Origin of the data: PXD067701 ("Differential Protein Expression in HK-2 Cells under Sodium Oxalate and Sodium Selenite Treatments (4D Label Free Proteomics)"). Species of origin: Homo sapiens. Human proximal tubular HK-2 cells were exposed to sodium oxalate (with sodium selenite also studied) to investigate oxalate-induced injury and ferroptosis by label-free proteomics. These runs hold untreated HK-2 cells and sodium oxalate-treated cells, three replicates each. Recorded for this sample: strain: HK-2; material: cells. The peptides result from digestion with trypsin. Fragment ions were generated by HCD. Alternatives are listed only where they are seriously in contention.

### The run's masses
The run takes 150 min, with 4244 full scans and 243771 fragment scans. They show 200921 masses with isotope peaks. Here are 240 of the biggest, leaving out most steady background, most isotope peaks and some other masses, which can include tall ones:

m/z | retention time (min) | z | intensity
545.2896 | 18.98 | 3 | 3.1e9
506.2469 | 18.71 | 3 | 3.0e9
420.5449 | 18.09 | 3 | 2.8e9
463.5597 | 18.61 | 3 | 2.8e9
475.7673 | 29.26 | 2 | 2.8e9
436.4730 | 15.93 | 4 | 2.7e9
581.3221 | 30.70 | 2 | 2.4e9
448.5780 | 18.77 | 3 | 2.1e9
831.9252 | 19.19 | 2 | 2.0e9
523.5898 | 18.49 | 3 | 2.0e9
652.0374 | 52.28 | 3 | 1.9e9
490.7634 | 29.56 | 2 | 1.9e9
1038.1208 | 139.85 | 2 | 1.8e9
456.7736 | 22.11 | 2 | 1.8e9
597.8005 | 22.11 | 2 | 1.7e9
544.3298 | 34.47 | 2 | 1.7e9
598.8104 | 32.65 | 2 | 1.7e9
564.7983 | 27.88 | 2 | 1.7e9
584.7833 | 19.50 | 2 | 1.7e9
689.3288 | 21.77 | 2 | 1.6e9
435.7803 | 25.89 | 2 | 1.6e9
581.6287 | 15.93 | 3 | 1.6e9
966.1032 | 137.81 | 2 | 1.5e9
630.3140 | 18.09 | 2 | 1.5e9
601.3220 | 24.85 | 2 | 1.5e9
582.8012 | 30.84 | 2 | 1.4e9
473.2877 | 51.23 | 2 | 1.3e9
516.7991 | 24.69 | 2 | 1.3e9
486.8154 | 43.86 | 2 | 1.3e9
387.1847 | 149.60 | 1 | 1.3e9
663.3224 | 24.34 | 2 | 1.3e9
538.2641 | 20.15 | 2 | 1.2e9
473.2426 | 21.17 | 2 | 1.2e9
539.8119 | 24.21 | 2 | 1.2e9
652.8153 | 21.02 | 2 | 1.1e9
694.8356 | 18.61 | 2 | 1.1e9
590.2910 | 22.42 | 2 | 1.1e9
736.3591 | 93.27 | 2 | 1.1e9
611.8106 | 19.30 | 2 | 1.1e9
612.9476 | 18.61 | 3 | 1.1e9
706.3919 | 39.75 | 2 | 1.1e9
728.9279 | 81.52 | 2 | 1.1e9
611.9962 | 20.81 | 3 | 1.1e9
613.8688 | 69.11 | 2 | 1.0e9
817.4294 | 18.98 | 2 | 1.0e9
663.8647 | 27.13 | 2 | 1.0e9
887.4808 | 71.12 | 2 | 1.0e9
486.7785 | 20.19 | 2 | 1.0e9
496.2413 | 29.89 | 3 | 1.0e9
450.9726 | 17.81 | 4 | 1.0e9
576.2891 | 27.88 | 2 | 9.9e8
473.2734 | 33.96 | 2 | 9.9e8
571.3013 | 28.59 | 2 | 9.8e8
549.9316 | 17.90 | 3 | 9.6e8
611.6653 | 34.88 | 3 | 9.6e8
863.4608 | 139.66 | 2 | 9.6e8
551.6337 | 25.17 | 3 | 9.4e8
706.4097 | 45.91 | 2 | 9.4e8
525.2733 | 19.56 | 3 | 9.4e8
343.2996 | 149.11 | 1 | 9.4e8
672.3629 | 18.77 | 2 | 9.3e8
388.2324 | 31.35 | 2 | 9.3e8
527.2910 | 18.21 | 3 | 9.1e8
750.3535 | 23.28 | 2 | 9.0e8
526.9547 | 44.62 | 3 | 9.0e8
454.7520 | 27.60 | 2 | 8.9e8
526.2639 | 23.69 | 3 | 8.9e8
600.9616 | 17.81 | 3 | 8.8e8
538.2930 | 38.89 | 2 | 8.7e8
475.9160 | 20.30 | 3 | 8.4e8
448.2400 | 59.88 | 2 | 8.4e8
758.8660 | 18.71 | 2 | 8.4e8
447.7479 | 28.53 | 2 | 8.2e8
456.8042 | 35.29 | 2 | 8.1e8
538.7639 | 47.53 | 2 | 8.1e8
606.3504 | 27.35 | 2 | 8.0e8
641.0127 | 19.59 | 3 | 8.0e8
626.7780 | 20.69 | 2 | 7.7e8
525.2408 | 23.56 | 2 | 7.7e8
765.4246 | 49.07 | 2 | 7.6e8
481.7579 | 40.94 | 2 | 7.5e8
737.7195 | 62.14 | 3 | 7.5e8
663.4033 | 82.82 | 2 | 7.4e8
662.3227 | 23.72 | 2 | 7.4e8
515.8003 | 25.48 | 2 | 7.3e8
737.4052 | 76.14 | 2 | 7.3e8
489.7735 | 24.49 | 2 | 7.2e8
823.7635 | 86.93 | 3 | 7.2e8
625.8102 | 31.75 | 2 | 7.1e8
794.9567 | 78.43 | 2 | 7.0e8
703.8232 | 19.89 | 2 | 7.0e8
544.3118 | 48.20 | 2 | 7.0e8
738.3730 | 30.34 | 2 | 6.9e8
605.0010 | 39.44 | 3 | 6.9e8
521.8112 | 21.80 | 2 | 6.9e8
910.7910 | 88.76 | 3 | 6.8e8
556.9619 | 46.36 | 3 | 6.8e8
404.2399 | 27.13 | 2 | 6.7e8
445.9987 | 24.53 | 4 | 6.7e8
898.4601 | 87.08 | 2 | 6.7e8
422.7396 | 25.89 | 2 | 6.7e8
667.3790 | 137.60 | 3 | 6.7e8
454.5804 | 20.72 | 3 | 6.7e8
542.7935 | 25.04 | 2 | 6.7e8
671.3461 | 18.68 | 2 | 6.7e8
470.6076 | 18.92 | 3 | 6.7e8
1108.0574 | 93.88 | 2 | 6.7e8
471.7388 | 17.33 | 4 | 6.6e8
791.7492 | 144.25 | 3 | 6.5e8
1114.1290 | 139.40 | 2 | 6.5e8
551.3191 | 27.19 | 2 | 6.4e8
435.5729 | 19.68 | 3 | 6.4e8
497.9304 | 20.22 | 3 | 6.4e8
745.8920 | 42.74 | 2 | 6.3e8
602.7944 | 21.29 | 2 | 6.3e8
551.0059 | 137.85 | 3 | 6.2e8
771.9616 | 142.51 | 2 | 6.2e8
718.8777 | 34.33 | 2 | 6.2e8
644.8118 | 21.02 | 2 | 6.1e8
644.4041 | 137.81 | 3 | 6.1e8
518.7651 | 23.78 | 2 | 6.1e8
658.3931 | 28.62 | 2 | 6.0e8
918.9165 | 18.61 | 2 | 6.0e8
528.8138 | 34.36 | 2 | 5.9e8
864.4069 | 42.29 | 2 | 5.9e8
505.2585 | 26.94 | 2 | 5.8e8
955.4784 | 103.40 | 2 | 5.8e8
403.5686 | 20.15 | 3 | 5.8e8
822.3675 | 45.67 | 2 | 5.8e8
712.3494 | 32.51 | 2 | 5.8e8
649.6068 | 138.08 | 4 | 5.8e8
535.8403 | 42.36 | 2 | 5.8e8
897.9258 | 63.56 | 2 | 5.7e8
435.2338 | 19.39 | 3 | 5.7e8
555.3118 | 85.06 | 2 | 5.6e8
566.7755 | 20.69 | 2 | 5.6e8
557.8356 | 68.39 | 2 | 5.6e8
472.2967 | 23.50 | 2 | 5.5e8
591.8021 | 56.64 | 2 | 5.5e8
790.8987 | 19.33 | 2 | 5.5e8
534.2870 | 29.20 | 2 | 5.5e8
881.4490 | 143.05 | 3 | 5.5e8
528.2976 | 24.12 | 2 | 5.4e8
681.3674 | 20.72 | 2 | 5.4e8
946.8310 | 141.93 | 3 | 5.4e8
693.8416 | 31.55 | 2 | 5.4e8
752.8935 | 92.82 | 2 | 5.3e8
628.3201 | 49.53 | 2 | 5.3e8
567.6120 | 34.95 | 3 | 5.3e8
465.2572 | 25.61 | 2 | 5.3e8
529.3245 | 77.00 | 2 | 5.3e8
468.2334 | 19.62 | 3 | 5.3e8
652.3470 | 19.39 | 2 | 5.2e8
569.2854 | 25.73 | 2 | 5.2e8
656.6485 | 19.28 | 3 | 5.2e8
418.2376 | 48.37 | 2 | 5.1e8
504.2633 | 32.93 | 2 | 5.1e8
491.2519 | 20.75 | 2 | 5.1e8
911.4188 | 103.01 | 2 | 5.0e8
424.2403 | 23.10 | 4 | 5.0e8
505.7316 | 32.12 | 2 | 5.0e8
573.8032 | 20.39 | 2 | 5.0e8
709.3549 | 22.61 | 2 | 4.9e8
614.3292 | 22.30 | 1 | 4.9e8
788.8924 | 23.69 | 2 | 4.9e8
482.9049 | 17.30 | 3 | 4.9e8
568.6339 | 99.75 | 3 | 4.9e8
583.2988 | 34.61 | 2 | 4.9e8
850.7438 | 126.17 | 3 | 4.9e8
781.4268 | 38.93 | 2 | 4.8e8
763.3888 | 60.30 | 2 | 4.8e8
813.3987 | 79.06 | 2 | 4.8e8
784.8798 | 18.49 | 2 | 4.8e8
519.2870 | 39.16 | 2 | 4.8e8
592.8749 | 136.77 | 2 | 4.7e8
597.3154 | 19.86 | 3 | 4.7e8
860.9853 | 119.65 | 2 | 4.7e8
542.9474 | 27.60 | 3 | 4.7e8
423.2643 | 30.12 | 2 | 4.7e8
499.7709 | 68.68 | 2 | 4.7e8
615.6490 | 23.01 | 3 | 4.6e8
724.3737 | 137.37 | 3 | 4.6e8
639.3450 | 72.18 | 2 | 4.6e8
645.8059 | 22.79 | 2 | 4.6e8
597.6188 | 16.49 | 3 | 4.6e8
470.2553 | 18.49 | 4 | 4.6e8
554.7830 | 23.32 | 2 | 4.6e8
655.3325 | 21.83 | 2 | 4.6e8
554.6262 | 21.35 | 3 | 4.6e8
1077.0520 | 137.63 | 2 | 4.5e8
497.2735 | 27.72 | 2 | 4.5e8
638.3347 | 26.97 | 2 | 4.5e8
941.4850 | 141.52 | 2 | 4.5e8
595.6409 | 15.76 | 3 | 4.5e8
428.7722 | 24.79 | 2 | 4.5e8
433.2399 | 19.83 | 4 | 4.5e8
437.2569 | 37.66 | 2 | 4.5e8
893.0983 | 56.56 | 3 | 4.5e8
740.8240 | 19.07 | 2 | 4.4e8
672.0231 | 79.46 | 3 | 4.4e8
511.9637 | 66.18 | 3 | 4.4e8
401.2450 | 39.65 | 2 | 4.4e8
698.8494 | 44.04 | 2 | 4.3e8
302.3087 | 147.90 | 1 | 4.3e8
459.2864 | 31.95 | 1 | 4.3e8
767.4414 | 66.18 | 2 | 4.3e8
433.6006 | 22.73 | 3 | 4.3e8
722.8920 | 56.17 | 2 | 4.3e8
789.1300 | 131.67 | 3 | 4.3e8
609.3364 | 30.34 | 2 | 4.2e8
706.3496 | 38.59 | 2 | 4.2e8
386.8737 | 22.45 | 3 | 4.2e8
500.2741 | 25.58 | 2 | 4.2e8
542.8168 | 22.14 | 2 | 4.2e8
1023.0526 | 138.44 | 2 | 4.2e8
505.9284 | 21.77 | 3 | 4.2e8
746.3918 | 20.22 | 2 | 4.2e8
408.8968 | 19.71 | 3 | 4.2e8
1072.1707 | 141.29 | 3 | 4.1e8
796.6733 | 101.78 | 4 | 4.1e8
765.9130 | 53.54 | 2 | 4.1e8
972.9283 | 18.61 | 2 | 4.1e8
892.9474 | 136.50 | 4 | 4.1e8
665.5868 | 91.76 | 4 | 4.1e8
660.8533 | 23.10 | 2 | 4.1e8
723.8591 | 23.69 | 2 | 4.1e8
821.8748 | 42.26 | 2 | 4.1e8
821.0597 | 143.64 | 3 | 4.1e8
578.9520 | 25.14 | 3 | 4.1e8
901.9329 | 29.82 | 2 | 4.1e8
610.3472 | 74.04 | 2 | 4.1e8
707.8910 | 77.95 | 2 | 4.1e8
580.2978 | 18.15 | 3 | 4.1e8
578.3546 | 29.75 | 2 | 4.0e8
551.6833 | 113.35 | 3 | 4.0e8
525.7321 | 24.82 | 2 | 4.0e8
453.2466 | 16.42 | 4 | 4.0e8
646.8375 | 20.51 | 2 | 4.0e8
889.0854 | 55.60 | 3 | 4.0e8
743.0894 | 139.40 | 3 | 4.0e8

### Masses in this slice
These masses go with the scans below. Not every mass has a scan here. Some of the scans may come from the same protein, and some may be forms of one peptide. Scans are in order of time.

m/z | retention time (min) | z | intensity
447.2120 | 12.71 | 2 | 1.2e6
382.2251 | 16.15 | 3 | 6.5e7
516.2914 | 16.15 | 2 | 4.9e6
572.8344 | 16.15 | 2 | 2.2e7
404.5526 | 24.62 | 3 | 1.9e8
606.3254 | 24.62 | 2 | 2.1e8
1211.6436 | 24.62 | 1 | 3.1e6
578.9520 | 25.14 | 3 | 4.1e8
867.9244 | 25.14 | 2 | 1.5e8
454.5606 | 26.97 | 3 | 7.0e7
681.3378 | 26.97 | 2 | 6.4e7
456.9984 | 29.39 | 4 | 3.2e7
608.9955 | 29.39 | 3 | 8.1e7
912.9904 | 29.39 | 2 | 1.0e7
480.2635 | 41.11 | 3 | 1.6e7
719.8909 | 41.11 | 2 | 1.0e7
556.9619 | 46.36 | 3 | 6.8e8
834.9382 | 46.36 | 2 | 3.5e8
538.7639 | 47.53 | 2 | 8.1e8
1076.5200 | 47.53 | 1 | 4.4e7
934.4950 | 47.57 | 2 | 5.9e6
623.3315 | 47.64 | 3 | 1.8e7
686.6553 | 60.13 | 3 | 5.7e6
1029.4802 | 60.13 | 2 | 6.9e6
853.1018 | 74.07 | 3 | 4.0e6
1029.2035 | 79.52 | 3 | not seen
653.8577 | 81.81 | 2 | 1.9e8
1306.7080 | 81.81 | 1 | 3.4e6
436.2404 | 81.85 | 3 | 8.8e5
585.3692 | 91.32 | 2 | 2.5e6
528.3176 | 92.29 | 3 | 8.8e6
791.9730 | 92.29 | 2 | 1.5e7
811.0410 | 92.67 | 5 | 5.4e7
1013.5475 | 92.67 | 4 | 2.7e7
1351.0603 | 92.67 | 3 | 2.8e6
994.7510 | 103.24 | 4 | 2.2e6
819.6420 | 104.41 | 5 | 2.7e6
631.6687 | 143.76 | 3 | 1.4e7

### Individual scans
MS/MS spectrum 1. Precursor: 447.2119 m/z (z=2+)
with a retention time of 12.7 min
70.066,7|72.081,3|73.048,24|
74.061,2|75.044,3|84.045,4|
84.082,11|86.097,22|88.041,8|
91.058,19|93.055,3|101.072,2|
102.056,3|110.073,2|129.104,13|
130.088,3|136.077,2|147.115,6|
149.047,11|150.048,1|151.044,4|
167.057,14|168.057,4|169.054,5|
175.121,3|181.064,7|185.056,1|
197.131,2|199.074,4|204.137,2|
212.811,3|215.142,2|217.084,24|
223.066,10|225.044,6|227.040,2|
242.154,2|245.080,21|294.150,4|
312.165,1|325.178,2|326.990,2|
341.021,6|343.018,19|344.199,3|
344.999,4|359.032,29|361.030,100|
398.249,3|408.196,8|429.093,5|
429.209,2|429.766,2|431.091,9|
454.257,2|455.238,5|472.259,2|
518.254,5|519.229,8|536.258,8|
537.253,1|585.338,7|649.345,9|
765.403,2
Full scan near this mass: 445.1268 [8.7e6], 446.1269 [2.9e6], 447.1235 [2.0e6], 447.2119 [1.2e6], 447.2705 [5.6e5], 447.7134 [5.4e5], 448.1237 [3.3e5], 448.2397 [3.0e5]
Peptide call: DEIQNM(+15.99)K, very high
Fragment ions: y(1) (147.115) | y(2) (294.150) | y(3) (408.196) | y(4) (536.258) | y(5) (649.345) | y(5)^2 (325.178) | b(2) (245.080) | y(1)-H2O (129.104) | y(1)-NH3 (130.088) | y(3)-CH4SO (344.199) | y(4)-CH4SO (472.259) | y(4)-NH3 (519.229) | a(1) (88.041) | a(2) (217.084) | E-H2O immonium (84.045) | K-NH3 immonium (84.082) | L/I immonium (86.097) | Q immonium (101.072) | E immonium (102.056)

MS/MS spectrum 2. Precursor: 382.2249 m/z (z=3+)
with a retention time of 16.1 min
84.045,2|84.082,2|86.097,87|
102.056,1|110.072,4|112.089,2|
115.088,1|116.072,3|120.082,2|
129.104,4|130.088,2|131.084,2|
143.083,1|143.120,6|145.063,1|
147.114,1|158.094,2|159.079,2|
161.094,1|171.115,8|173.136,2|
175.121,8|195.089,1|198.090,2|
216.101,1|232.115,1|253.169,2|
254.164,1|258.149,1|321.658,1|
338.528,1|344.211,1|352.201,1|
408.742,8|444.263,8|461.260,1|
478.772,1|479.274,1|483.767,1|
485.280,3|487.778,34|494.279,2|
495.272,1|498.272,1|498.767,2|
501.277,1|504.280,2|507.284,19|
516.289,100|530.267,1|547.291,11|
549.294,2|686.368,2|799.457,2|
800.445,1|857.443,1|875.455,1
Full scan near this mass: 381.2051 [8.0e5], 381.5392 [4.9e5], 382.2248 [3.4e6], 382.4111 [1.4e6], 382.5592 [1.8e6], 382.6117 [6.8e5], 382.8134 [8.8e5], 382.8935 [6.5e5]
Peptide call: LGSALRPSTSR, very high
Fragment ions: y(1) (175.121) | y(5) (547.291) | y(6)^2 (352.201) | y(7)^2 (408.742) | y(8)^2 (444.263) | y(9)^2 (487.778) | y(10)^2 (516.289) | b(2) (171.115) | b(3) (258.149) | y(1)-NH3 (158.094) | y(5)-NH3 (530.267) | y(6)-NH3 (686.368) | y(7)-NH3 (799.457) | y(9)-H2O^2 (478.772) | y(10)-H2O^2 (507.284) | a(2) (143.120) | internal SA-CO (131.084) | internal GS (145.063) | internal SA (159.079) | internal GSA-H2O (198.090) | internal GSA (216.101) | internal RP (254.164) | L/I immonium (86.097) | R-NH3 immonium (112.089)

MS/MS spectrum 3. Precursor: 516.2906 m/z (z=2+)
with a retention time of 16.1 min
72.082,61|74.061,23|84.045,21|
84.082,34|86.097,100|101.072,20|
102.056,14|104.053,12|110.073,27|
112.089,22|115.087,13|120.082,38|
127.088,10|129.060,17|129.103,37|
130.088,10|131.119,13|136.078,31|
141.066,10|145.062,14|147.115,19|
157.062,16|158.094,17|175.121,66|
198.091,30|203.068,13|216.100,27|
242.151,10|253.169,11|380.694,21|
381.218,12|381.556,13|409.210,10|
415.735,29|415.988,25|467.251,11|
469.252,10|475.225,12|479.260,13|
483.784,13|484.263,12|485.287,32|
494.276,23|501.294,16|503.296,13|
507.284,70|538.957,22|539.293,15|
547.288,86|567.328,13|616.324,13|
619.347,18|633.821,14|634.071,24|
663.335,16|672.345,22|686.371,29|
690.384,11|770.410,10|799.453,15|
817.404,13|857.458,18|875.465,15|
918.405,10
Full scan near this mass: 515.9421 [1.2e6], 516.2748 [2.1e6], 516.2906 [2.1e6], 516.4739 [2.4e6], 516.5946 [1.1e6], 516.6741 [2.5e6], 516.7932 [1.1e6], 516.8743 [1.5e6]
Compared with scan 2, this peptide measures about 113.09 Da lighter. The two peak together, so the shorter may have broken off the longer in the ion source. Recurring here: scan 2's y(1) and y(5). Moved by the same mass: scan 2's b(3) to 145.062 (b(2) here).
Peptide call: GSALRPSTSR, very high
Fragment ions: y(1) (175.121) | y(5) (547.288) | b(2) (145.062) | b(3) (216.100) | b(5) (485.287) | b(9) (857.458) | y(1)-NH3 (158.094) | y(6)-NH3 (686.371) | y(7)-NH3 (799.453) | y(9)-NH3^2 (479.260) | b(3)-H2O (198.091) | prec-H2O^2 (507.284) | T immonium (74.061) | L/I immonium (86.097) | R-NH3 immonium (112.089)

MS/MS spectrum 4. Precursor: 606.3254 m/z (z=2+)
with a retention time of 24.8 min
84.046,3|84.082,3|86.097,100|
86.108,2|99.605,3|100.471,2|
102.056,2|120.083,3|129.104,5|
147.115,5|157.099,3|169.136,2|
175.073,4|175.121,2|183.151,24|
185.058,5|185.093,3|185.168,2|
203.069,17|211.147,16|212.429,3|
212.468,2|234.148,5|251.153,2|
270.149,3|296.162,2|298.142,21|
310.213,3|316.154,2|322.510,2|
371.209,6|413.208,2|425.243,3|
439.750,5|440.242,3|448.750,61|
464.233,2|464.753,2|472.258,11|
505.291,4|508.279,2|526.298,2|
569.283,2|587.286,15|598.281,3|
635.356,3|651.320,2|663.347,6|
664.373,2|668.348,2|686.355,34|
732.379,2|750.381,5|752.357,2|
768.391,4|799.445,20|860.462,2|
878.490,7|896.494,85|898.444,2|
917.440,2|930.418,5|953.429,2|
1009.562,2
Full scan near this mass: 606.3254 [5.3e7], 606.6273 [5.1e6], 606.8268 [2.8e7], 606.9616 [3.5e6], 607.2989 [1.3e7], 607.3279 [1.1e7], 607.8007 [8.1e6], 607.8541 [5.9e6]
Peptide call: DSLPLVDTHSK, very high
Fragment ions: y(1) (147.115) | y(2) (234.148) | y(3) (371.209) | y(4) (472.258) | y(5) (587.286) | y(6) (686.355) | y(7) (799.445) | y(8) (896.494) | y(8)^2 (448.750) | y(9)^2 (505.291) | b(2) (203.069) | b(3) (316.154) | b(4) (413.208) | b(5) (526.298) | y(1)-H2O (129.104) | y(6)-H2O (668.348) | y(8)-H2O (878.490) | y(8)-H2O^2 (439.750) | y(8)-NH3^2 (440.242) | b(2)-H2O (185.058) | b(3)-H2O (298.142) | b(5)-H2O (508.279) | a(2) (175.073) | internal LP-CO (183.151) | internal LP (211.147) | internal PLVD (425.243) | K-NH3 immonium (84.082) | L/I immonium (86.097)

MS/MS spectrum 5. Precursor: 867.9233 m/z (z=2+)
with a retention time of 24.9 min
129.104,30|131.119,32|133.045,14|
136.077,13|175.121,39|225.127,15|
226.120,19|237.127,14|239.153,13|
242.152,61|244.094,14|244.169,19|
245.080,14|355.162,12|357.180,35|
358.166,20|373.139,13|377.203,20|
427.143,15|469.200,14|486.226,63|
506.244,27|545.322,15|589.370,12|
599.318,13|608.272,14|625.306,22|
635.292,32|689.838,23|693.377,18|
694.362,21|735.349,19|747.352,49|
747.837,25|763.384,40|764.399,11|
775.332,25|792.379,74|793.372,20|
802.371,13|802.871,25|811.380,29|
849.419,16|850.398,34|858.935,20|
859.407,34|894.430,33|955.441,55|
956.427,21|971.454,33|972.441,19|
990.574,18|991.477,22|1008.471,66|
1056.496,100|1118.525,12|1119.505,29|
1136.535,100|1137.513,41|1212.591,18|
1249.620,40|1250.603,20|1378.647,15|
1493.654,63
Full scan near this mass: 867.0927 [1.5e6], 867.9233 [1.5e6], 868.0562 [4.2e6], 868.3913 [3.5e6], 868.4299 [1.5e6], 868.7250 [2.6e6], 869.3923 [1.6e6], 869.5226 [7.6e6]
Peptide call: LQDEIQNMKEEMAR, very high
Fragment ions: y(1) (175.121) | y(3) (377.203) | y(4) (506.244) | y(5) (635.292) | y(6) (763.384) | y(7) (894.430) | y(8) (1008.471) | y(9) (1136.535) | y(10) (1249.620) | y(10)^2 (625.306) | y(11) (1378.647) | y(11)^2 (689.838) | y(12)^2 (747.352) | y(13)^2 (811.380) | b(2) (242.152) | b(3) (357.180) | b(4) (486.226) | b(5) (599.318) | b(8) (972.441) | y(9)-H2O (1118.525) | y(9)-NH3 (1119.505) | y(13)-H2O^2 (802.371) | y(13)-NH3^2 (802.871) | b(2)-NH3 (225.127) | b(4)-NH3 (469.200) | b(8)-NH3 (955.441) | b(10)-NH3 (1212.591) | prec-NH3^2 (859.407) | internal QD (244.094) | internal DE (245.080) | internal DEI (358.166) | internal QDE (373.139)

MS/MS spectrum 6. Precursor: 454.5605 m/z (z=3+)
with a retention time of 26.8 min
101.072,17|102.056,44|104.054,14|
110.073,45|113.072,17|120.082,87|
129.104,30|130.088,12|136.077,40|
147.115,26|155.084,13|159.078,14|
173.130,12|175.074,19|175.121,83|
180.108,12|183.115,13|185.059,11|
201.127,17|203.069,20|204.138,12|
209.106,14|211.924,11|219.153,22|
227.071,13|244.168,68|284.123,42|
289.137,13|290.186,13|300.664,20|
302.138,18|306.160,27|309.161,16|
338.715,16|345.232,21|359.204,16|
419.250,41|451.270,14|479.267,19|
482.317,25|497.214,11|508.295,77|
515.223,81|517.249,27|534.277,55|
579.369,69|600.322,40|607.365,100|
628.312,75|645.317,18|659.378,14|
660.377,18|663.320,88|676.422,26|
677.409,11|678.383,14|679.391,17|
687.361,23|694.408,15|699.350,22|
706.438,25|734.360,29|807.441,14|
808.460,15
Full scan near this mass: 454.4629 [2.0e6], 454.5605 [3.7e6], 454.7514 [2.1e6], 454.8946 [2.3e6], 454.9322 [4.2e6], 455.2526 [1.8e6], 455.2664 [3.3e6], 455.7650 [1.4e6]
Peptide call: ERDNLAEDIMR, very high
Fragment ions: y(1) (175.121) | y(2) (306.160) | y(3) (419.250) | y(4) (534.277) | y(5) (663.320) | y(6) (734.360) | b(4) (515.223) | b(5) (628.312) | b(6) (699.350) | y(2)-NH3 (289.137) | y(4)-NH3 (517.249) | b(4)-H2O (497.214) | a(1) (102.056) | M immonium (104.054)

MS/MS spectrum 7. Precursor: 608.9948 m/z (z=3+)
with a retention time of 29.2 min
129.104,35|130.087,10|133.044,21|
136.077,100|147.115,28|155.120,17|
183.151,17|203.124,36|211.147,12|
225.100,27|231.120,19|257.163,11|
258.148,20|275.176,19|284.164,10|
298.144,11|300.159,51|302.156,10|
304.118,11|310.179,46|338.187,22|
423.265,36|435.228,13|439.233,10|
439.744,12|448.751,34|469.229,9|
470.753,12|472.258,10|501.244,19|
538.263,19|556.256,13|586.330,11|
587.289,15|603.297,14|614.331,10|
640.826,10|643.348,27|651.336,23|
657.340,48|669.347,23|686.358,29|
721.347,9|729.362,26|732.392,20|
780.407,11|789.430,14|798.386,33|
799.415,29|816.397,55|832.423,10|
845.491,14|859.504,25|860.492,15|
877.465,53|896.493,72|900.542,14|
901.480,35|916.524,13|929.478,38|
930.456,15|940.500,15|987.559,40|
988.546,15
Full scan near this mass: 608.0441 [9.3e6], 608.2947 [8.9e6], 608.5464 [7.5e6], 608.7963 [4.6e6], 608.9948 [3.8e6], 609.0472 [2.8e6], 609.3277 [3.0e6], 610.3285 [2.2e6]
Against scan 4, the neutral mass is about 613.33 Da heavier. The peaks in common include that scan's y(1), y(4), y(5), y(6), y(8) and y(8)^2. Shifted by that mass: scan 4's b(2) to 816.397 (b(7) here), b(3) to 929.478 (b(8) here).
Peptide call: RETNLDSLPLVDTHSK, very high
Fragment ions: y(1) (147.115) | y(4) (472.258) | y(5) (587.289) | y(6) (686.358) | y(8) (896.493) | y(8)^2 (448.751) | b(4) (501.244) | b(5) (614.331) | b(6) (729.362) | b(7) (816.397) | b(8) (929.478) | y(1)-H2O (129.104) | y(1)-NH3 (130.087) | y(8)-H2O^2 (439.744) | b(7)-H2O (798.386) | a(8) (901.480)

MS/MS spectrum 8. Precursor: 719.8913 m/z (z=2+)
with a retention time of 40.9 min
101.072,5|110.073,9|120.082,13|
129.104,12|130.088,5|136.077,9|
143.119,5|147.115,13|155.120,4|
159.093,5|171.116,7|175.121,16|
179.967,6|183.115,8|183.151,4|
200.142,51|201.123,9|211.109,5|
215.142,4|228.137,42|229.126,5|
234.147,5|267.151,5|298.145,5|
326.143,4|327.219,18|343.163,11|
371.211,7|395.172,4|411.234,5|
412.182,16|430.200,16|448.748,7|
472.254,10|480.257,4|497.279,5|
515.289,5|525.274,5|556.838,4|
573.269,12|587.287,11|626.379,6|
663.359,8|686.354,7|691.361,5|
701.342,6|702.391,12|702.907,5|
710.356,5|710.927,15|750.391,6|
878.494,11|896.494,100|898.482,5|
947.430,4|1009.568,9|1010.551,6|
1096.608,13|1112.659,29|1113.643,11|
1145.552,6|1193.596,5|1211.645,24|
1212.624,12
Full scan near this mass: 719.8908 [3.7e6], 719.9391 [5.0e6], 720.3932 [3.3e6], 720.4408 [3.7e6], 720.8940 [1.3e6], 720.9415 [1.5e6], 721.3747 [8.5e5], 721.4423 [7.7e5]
Against scan 4, this peptide measures about 227.13 Da heavier. Recurring here: scan 4's y(1), y(2), y(3), y(4), y(5), y(6), y(8) and y(8)^2. Moved by the same mass: scan 4's b(2) to 430.200 (b(4) here).
Peptide call: NLDSLPLVDTHSK, very high
Fragment ions: y(1) (147.115) | y(2) (234.147) | y(3) (371.211) | y(4) (472.254) | y(5) (587.287) | y(6) (686.354) | y(8) (896.494) | y(8)^2 (448.748) | y(9) (1009.568) | y(10) (1096.608) | y(11) (1211.645) | b(2) (228.137) | b(3) (343.163) | b(4) (430.200) | y(1)-H2O (129.104) | y(1)-NH3 (130.088) | y(8)-H2O (878.494) | b(2)-NH3 (211.109) | b(3)-NH3 (326.143) | b(4)-H2O (412.182) | b(5)-H2O (525.274) | a(2) (200.142) | H immonium (110.073)

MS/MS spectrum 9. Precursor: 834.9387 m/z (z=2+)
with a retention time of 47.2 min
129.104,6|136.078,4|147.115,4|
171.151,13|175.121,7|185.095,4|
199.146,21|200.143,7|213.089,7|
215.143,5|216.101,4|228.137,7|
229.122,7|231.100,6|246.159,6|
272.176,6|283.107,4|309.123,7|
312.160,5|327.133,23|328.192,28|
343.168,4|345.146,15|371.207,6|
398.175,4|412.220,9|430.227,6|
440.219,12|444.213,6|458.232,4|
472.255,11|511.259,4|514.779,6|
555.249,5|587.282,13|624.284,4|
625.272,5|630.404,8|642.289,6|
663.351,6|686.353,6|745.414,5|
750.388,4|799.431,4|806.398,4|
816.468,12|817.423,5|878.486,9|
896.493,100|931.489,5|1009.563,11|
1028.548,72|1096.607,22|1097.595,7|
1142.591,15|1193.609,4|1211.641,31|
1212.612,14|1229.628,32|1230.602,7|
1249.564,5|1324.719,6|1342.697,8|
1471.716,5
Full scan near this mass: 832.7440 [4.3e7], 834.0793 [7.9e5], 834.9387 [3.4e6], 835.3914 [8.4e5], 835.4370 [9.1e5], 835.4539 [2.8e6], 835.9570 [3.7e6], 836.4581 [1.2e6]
Relative to scan 7, this peptide measures about 156.10 Da lighter. The peaks in common include that scan's y(1), y(4), y(5), y(6) and y(8). Shifted by that mass: scan 7's b(4) to 345.146 (b(3) here), b(5) to 458.232 (b(4) here).
Peptide call: ETNLDSLPLVDTHSK, very high
Fragment ions: y(1) (147.115) | y(3) (371.207) | y(4) (472.255) | y(5) (587.282) | y(6) (686.353) | y(7) (799.431) | y(8) (896.493) | y(9) (1009.563) | y(10) (1096.607) | y(11) (1211.641) | y(12) (1324.719) | b(2) (231.100) | b(3) (345.146) | b(4) (458.232) | y(1)-H2O (129.104) | y(8)-H2O (878.486) | y(11)-H2O (1193.609) | b(2)-H2O (213.089) | b(3)-H2O (327.133) | b(4)-H2O (440.219) | b(5)-H2O (555.249) | b(6)-H2O (642.289) | internal NL-CO (200.143) | internal TN (216.101) | internal NL (228.137) | internal LD (229.122) | internal LVD (328.192) | internal TNLD (444.213) | internal PLVDTH (663.351)

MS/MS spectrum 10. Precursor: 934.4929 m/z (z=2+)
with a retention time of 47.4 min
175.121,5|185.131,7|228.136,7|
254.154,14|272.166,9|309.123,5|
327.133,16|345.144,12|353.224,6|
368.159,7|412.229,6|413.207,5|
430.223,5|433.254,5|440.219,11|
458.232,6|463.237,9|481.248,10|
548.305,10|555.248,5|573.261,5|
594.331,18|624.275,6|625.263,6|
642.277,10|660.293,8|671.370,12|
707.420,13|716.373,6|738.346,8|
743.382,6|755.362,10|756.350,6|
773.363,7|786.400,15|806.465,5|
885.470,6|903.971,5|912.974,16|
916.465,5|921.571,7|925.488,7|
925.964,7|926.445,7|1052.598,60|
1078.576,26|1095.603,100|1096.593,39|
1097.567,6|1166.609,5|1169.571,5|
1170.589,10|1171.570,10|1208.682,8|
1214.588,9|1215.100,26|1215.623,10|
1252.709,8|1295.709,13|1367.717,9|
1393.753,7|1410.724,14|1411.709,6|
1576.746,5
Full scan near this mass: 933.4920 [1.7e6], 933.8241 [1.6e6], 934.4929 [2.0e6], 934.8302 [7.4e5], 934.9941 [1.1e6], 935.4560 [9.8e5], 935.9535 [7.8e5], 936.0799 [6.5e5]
Against scan 9, this peptide measures about 199.11 Da heavier. The peaks in common include scan 9's b(3) and b(4). Moved by the same mass: scan 9's y(4) to 671.370 (y(5) here), y(5) to 786.400 (y(6) here), y(6) to 885.470 (y(7) here), y(8) to 1095.603 (y(9) here), y(9) to 1208.682 (y(10) here).
Peptide call: ETNLDSLPLVDTHSK(+43.01)R, high
Fragment ions: y(1) (175.121) | y(3) (433.254) | y(5) (671.370) | y(6) (786.400) | y(7) (885.470) | y(9) (1095.603) | y(9)^2 (548.305) | y(10) (1208.682) | y(11) (1295.709) | y(12) (1410.724) | b(3) (345.144) | b(4) (458.232) | b(5) (573.261) | b(6) (660.293) | b(7) (773.363) | y(9)-NH3 (1078.576) | b(3)-H2O (327.133) | b(4)-H2O (440.219) | b(5)-H2O (555.248) | b(6)-H2O (642.277) | b(7)-H2O (755.362) | b(7)-NH3 (756.350) | prec-H2O^2 (925.488) | prec-NH3^2 (925.964) | internal NL (228.136) | internal DSLP (413.207)

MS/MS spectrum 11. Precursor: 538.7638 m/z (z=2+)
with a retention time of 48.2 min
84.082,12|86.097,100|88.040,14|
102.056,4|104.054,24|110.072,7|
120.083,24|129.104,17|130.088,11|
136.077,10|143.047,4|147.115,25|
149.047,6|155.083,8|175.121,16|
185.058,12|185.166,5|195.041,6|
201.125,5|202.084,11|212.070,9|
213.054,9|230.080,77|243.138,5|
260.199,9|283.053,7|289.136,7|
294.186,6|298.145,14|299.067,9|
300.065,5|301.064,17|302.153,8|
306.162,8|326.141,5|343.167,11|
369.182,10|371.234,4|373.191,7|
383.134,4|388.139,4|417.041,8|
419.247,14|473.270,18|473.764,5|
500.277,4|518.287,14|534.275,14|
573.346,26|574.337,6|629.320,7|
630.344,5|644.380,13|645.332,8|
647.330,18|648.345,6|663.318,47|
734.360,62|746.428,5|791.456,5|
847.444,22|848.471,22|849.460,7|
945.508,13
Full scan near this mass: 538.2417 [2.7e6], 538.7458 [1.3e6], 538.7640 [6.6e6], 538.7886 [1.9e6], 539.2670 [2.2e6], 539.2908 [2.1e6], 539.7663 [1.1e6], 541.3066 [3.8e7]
Against scan 6, the neutral mass is about 285.15 Da lighter. Shared peaks include scan 6's y(1), y(2), y(3), y(4), y(5) and y(6). Moved by the same mass: scan 6's b(4) to 230.080 (b(2) here), b(5) to 343.167 (b(3) here).
Peptide call: DNLAEDIMR, very high
Fragment ions: y(1) (175.121) | y(2) (306.162) | y(3) (419.247) | y(4) (534.275) | y(5) (663.318) | y(6) (734.360) | y(7) (847.444) | b(2) (230.080) | b(3) (343.167) | y(2)-NH3 (289.136) | b(2)-H2O (212.070) | b(2)-NH3 (213.054) | b(3)-NH3 (326.141) | a(1) (88.040) | a(2) (202.084) | L/I immonium (86.097) | E immonium (102.056) | M immonium (104.054)

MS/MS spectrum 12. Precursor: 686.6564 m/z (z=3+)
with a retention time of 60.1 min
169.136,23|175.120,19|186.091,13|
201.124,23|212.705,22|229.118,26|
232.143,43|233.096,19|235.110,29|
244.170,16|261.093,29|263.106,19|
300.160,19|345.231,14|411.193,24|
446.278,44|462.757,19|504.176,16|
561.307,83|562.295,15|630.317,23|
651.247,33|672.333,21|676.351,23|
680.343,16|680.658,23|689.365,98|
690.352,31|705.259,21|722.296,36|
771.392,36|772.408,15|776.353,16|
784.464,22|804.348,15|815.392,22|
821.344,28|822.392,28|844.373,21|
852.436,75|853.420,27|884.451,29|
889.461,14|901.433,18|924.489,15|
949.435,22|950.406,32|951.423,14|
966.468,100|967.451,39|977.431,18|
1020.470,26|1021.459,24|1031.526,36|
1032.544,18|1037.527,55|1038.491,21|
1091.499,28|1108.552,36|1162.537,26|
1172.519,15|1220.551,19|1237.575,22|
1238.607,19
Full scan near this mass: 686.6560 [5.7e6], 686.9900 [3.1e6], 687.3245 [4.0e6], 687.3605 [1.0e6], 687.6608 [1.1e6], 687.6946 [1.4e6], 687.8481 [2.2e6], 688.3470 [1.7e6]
Peptide call: MEENFAVEAANYQDTIGR, very high
Fragment ions: y(1) (175.120) | y(2) (232.143) | y(3) (345.231) | y(4) (446.278) | y(5) (561.307) | y(6) (689.365) | y(7) (852.436) | y(8) (966.468) | y(9) (1037.527) | y(10) (1108.552) | y(11) (1237.575) | b(2) (261.093) | b(4) (504.176) | b(5) (651.247) | b(6) (722.296) | b(7) (821.344) | b(8) (950.406) | b(9) (1021.459) | y(6)-NH3 (672.333) | y(8)-NH3 (949.435) | y(9)-NH3 (1020.470) | y(10)-NH3 (1091.499) | y(11)-NH3 (1220.551) | b(6)-NH3 (705.259) | b(7)-NH3 (804.348) | a(2) (233.096) | prec-H2O^3 (680.658) | internal AN (186.091) | internal AVE (300.160)

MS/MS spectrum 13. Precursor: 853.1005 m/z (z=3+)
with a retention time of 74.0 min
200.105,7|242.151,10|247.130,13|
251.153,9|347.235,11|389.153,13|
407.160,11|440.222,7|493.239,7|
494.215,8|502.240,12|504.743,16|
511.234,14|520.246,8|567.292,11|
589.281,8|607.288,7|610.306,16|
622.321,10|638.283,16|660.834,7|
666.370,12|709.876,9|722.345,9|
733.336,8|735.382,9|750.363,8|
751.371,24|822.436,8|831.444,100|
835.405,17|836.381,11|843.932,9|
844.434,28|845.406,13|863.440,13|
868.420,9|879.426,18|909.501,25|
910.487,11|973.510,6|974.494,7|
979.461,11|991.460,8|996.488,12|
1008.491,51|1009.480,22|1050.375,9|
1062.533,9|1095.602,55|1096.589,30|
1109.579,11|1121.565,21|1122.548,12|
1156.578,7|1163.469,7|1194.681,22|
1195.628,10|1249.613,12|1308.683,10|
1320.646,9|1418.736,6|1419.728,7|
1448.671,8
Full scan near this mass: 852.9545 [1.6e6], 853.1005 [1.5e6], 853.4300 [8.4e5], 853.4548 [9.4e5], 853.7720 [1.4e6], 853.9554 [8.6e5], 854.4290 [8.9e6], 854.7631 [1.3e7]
Peptide call: LHEEEIQELQAQIQEQHVQID, very high
Fragment ions: y(2) (247.130) | y(7) (868.420) | y(8) (996.488) | y(9) (1109.579) | y(11) (1308.683) | b(2) (251.153) | b(5) (638.283) | b(6) (751.371) | b(7) (879.426) | b(7)^2 (440.222) | b(8) (1008.491) | b(8)^2 (504.743) | b(9) (1121.565) | b(10) (1249.613) | b(11) (1320.646) | b(11)^2 (660.834) | y(6)-NH3 (722.345) | y(8)-NH3 (979.461) | y(10)-H2O^2 (610.306) | y(12)-H2O (1418.736) | y(12)-NH3 (1419.728) | y(12)-H2O^2 (709.876) | b(8)-NH3 (991.460)

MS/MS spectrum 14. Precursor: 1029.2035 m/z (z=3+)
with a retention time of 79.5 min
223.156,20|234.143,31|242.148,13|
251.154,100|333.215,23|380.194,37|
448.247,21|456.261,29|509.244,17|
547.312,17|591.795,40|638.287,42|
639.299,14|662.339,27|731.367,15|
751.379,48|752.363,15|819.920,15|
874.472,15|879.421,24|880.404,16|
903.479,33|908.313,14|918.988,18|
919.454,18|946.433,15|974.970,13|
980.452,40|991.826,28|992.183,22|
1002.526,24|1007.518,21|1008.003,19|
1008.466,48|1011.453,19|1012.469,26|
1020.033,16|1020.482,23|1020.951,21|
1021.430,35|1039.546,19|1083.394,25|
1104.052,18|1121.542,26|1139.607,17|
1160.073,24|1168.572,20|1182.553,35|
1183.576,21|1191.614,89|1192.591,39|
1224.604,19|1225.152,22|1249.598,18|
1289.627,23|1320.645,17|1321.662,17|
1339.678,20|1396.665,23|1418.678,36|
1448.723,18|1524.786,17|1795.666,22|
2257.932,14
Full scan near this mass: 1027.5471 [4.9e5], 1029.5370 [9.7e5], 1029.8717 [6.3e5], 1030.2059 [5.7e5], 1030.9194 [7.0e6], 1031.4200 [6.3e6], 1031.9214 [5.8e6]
Against scan 13, this peptide measures about 528.31 Da heavier. The peaks in common include that scan's b(2), b(5), b(7), b(9), b(10) and b(11). Moved by the same mass: scan 13's y(8) to 1524.786 (y(13) here).
Peptide call: LHEEEIQELQAQIQEQHVQIDVDVSK, very high
Fragment ions: y(2) (234.143) | y(3) (333.215) | y(4) (448.247) | y(5) (547.312) | y(6) (662.339) | y(8) (903.479) | y(10) (1139.607) | y(13) (1524.786) | y(16)^2 (918.988) | y(18)^2 (1039.546) | y(19)^2 (1104.052) | b(2) (251.154) | b(3) (380.194) | b(4) (509.244) | b(5) (638.287) | b(7) (879.421) | b(8) (1008.466) | b(9) (1121.542) | b(10) (1249.598) | b(11) (1320.645) | b(12) (1448.723) | a(2) (223.156)

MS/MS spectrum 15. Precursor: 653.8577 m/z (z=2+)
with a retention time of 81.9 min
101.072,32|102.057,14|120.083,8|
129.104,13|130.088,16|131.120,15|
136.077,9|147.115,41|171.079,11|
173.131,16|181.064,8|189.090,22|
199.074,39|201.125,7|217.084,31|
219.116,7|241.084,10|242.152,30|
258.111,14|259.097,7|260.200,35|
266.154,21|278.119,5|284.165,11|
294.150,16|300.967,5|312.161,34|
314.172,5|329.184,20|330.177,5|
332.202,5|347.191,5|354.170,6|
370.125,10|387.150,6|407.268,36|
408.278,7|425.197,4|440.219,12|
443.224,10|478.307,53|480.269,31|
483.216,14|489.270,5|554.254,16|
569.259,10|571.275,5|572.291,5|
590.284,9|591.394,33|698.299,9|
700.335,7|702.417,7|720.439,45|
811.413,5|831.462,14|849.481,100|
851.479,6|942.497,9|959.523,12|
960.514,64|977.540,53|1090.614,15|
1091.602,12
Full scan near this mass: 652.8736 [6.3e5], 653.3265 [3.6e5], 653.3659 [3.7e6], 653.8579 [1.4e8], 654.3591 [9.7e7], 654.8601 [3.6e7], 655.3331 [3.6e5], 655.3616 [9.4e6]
Peptide call: ESLQEEIAFLK, very high
Fragment ions: y(1) (147.115) | y(2) (260.200) | y(3) (407.268) | y(4) (478.307) | y(5) (591.394) | y(6) (720.439) | y(7) (849.481) | y(8) (977.540) | y(8)^2 (489.270) | y(9) (1090.614) | b(2) (217.084) | y(1)-H2O (129.104) | y(1)-NH3 (130.088) | y(6)-H2O (702.417) | y(7)-H2O (831.462) | y(8)-H2O (959.523) | y(8)-NH3 (960.514) | y(8)-H2O^2 (480.269) | b(2)-H2O (199.074) | b(3)-H2O (312.161) | b(4)-H2O (440.219) | b(5)-H2O (569.259) | b(6)-H2O (698.299) | a(1) (102.057) | a(2) (189.090) | internal SL-CO (173.131) | internal SL (201.125) | internal AF (219.116) | internal EE-H2O (241.084) | internal LQ (242.152) | internal QE (258.111) | internal EE (259.097) | internal EIA (314.172) | internal SLQ (329.184) | internal IAF (332.202) | Q immonium (101.072) | F immonium (120.083)

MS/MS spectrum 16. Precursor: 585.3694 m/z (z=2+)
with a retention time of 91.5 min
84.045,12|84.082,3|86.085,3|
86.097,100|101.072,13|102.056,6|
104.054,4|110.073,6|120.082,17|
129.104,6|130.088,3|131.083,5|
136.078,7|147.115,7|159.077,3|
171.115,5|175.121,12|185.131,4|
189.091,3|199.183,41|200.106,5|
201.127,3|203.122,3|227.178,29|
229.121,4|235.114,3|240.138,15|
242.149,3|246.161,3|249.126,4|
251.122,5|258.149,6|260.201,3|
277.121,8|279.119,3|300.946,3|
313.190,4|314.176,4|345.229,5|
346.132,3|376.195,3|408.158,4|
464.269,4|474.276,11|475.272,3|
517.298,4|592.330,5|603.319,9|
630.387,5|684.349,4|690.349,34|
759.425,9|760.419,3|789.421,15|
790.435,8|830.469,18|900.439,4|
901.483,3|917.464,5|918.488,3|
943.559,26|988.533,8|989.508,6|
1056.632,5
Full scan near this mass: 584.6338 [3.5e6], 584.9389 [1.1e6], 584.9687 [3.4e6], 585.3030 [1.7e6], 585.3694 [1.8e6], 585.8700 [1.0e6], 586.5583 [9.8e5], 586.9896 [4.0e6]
Peptide call: ILLAELEQLK, very high
Fragment ions: y(1) (147.115) | y(2) (260.201) | y(4) (517.298) | y(5) (630.387) | y(6) (759.425) | y(7) (830.469) | y(8) (943.559) | y(9) (1056.632) | b(2) (227.178) | y(1)-H2O (129.104) | y(1)-NH3 (130.088) | a(2) (199.183) | internal LA (185.131) | internal LAE (314.176) | E-H2O immonium (84.045) | K-NH3 immonium (84.082) | L/I immonium (86.097) | Q immonium (101.072) | E immonium (102.056)

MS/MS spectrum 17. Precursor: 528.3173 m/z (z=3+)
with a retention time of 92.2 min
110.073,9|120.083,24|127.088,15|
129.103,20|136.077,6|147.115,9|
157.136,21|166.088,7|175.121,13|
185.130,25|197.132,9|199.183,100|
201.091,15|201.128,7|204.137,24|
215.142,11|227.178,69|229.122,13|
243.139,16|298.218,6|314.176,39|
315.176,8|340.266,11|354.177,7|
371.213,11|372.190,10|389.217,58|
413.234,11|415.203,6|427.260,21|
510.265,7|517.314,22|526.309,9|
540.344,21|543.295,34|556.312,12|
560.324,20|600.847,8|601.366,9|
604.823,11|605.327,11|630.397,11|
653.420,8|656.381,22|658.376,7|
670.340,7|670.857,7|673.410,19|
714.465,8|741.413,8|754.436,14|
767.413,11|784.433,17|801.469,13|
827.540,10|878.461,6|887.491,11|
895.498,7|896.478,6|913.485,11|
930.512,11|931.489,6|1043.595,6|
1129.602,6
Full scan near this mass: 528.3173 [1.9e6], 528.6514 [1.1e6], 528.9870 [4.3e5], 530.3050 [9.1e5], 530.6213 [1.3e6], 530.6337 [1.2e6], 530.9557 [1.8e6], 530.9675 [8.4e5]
Relative to scan 16, this peptide measures about 413.21 Da heavier. Shared peaks include that scan's b(2) and y(1). Moved by the same mass: scan 16's y(2) to 673.410 (y(6) here), y(4) to 930.512 (y(8) here), y(5) to 1043.595 (y(9) here).
Peptide call: ILLAELEQLK(+43.01)GQGK, high
Fragment ions: y(1) (147.115) | y(2) (204.137) | y(4) (389.217) | y(5) (560.324) | y(6) (673.410) | y(7) (801.469) | y(8) (930.512) | y(9) (1043.595) | b(2) (227.178) | b(3) (340.266) | b(5) (540.344) | b(6) (653.420) | y(1)-H2O (129.103) | y(3)-NH3 (315.176) | y(4)-NH3 (372.190) | y(5)-NH3 (543.295) | y(6)-NH3 (656.381) | y(7)-NH3 (784.433) | y(8)-NH3 (913.485) | a(2) (199.183) | internal LA-CO (157.136) | internal LA (185.130) | internal AE (201.091) | internal EL-CO (215.142) | internal EL (243.139) | internal LLA (298.218) | internal LAE (314.176) | internal LLAE (427.260)

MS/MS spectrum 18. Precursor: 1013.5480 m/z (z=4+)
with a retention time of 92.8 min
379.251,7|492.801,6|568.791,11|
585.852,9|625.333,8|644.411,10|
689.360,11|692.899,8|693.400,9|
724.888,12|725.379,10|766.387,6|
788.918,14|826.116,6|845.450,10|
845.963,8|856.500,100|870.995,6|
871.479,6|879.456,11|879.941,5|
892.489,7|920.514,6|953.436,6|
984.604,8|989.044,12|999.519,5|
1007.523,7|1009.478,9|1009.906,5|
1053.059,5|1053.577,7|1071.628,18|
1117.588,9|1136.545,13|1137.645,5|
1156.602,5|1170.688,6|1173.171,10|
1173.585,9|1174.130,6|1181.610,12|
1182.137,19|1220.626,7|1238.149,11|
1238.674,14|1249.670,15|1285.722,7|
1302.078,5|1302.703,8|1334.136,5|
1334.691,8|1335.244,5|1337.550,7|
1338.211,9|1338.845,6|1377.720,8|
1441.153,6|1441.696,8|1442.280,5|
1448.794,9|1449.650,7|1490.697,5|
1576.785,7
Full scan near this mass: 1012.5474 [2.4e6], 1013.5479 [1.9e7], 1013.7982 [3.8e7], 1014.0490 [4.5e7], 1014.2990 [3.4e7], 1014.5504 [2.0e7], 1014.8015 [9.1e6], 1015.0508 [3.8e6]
Peptide call: KLHEEEIQELQAQIQEQHVQIDVDVSKPDLTAALR, very high
Fragment ions: y(6) (644.411) | y(8) (856.500) | y(9) (984.604) | y(9)^2 (492.801) | y(10) (1071.628) | y(11) (1170.688) | y(11)^2 (585.852) | y(12) (1285.722) | y(13)^2 (692.899) | y(16)^2 (870.995) | y(17)^2 (920.514) | y(18)^2 (989.044) | y(19)^2 (1053.059) | y(20)^2 (1117.588) | y(21)^2 (1181.610) | y(22)^2 (1238.149) | b(3) (379.251) | b(6) (766.387) | b(7) (879.456) | b(8) (1007.523) | b(9) (1136.545) | b(9)^2 (568.791) | b(10) (1249.670) | b(10)^2 (625.333) | b(11) (1377.720) | b(11)^2 (689.360) | b(12)^2 (724.888) | b(13) (1576.785) | b(13)^2 (788.918) | b(14)^2 (845.450) | y(13)^2 M+1 (693.400)

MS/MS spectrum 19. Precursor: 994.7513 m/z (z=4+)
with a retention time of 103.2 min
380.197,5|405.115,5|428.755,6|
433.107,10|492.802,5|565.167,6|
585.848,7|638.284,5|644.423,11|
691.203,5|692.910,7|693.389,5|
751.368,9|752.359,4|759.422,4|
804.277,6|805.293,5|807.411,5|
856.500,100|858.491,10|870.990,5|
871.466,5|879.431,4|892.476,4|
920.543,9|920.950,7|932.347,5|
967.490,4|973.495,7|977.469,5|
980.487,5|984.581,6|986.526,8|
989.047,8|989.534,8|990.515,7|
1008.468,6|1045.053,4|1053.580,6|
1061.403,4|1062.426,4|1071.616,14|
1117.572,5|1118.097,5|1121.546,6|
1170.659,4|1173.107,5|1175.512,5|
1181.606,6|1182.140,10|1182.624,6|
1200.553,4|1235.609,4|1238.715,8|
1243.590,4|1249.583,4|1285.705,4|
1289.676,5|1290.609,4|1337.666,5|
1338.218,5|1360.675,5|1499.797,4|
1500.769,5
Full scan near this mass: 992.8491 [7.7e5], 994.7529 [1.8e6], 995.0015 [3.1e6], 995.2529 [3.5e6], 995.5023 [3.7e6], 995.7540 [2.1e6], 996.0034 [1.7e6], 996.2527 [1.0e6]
Peptide call: not identified

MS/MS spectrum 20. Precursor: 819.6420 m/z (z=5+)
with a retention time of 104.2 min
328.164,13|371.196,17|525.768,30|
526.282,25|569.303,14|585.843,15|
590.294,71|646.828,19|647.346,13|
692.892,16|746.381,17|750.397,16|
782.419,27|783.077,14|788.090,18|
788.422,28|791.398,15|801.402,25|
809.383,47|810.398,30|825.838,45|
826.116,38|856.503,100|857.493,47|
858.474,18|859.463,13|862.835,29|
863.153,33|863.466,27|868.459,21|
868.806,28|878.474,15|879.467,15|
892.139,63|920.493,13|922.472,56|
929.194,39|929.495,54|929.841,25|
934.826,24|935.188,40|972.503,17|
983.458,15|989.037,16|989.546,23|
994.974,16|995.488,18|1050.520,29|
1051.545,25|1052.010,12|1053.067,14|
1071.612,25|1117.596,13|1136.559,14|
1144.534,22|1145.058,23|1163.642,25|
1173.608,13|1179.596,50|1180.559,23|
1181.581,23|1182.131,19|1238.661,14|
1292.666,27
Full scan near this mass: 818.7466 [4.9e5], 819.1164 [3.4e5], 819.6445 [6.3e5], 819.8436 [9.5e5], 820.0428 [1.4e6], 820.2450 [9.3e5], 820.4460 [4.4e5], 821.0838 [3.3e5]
Compared with scan 18, this peptide measures about 43.01 Da heavier. Shared peaks include scan 18's y(8), y(10), y(11)^2, y(13)^2, y(18)^2, y(19)^2 and y(20)^2. Shifted by that mass, divided by the ion's charge: that scan's b(6) to 809.383, b(7) to 922.472, b(8) to 1050.520, b(9)^2 to 590.294, b(10) to 1292.666.
Peptide call: K(+43.01)LHEEEIQELQAQIQEQHVQIDVDVSKPDLTAALR, moderate or (+43.01)-KLHEEEIQELQAQIQEQHVQIDVDVSKPDLTAALR, very low
Fragment ions (best match): y(8) (856.503) | y(10) (1071.612) | y(11)^2 (585.843) | y(13)^2 (692.892) | y(14)^2 (750.397) | y(18)^2 (989.037) | y(19)^2 (1053.067) | y(20)^2 (1117.596) | y(21)^3 (788.090) | y(23)^3 (868.459) | y(24)^3 (892.139) | y(25)^3 (934.826) | b(6) (809.383) | b(7) (922.472) | b(8) (1050.520) | b(8)^2 (525.768) | b(9)^2 (590.294) | b(10) (1292.666) | b(10)^2 (646.828) | b(12)^2 (746.381) | b(13)^2 (810.398) | b(16)^2 (995.488) | b(13)-H2O^2 (801.402) | internal QAQ (328.164) | y(21)^3 M+1 (788.422) | y(18)^2 M+1 (989.546)

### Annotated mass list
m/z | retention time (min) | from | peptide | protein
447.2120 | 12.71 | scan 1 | DEIQNM(+15.99)K | VIM
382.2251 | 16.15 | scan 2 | LGSALRPSTSR | VIM
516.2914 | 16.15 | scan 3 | GSALRPSTSR | VIM
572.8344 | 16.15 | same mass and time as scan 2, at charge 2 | LGSALRPSTSR | VIM
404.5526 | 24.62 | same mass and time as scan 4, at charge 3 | DSLPLVDTHSK | VIM
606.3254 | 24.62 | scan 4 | DSLPLVDTHSK | VIM
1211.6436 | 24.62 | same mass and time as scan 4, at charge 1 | DSLPLVDTHSK | VIM
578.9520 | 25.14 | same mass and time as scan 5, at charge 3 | LQDEIQNMKEEMAR | VIM
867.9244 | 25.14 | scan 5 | LQDEIQNMKEEMAR | VIM
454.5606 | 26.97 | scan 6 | ERDNLAEDIMR | VIM
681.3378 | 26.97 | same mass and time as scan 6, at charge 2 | ERDNLAEDIMR | VIM
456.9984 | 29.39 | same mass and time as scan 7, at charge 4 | RETNLDSLPLVDTHSK | VIM
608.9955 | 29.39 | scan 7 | RETNLDSLPLVDTHSK | VIM
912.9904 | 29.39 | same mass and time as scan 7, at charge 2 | RETNLDSLPLVDTHSK | VIM
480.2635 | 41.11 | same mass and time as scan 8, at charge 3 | NLDSLPLVDTHSK | VIM
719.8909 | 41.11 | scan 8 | NLDSLPLVDTHSK | VIM
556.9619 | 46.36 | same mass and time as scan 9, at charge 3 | ETNLDSLPLVDTHSK | VIM
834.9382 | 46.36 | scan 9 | ETNLDSLPLVDTHSK | VIM
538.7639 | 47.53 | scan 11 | DNLAEDIMR | VIM
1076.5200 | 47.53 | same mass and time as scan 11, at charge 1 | DNLAEDIMR | VIM
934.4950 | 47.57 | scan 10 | ETNLDSLPLVDTHSK(+43.01)R | VIM
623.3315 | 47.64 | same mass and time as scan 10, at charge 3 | ETNLDSLPLVDTHSK(+43.01)R | VIM
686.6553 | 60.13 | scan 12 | MEENFAVEAANYQDTIGR | VIM
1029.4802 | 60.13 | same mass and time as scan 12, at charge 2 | MEENFAVEAANYQDTIGR | VIM
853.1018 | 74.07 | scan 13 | LHEEEIQELQAQIQEQHVQID | VIM
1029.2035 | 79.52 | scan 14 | LHEEEIQELQAQIQEQHVQIDVDVSK | VIM
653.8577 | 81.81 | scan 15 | ESLQEEIAFLK | VIM
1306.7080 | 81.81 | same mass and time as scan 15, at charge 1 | ESLQEEIAFLK | VIM
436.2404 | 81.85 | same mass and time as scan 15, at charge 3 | ESLQEEIAFLK | VIM
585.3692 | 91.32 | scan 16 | ILLAELEQLK | VIM
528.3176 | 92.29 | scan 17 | ILLAELEQLK(+43.01)GQGK | VIM
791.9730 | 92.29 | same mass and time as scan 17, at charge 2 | ILLAELEQLK(+43.01)GQGK | VIM
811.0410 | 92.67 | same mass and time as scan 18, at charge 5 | KLHEEEIQELQAQIQEQHVQIDVDVSKPDLTAALR | VIM
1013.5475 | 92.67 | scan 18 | KLHEEEIQELQAQIQEQHVQIDVDVSKPDLTAALR | VIM
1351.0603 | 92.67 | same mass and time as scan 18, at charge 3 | KLHEEEIQELQAQIQEQHVQIDVDVSKPDLTAALR | VIM
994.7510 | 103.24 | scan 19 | no label | -
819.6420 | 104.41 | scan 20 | K(+43.01)LHEEEIQELQAQIQEQHVQIDVDVSKPDLTAALR (uncertain) | VIM, if the peptide is right
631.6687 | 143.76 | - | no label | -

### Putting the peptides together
- Scans 1, 2, 3, 4, 5, 6, 7, 8, 9, 10, 11, 12, 13, 14, 15, 16, 17 and 18: 18 peptides of Vimentin (VIM, P08670). These scans cover residues 40-50, 130-143, 174-184, 225-270, 347-378 and 424-440 of its 466 residues. Scan 20 may belong here too.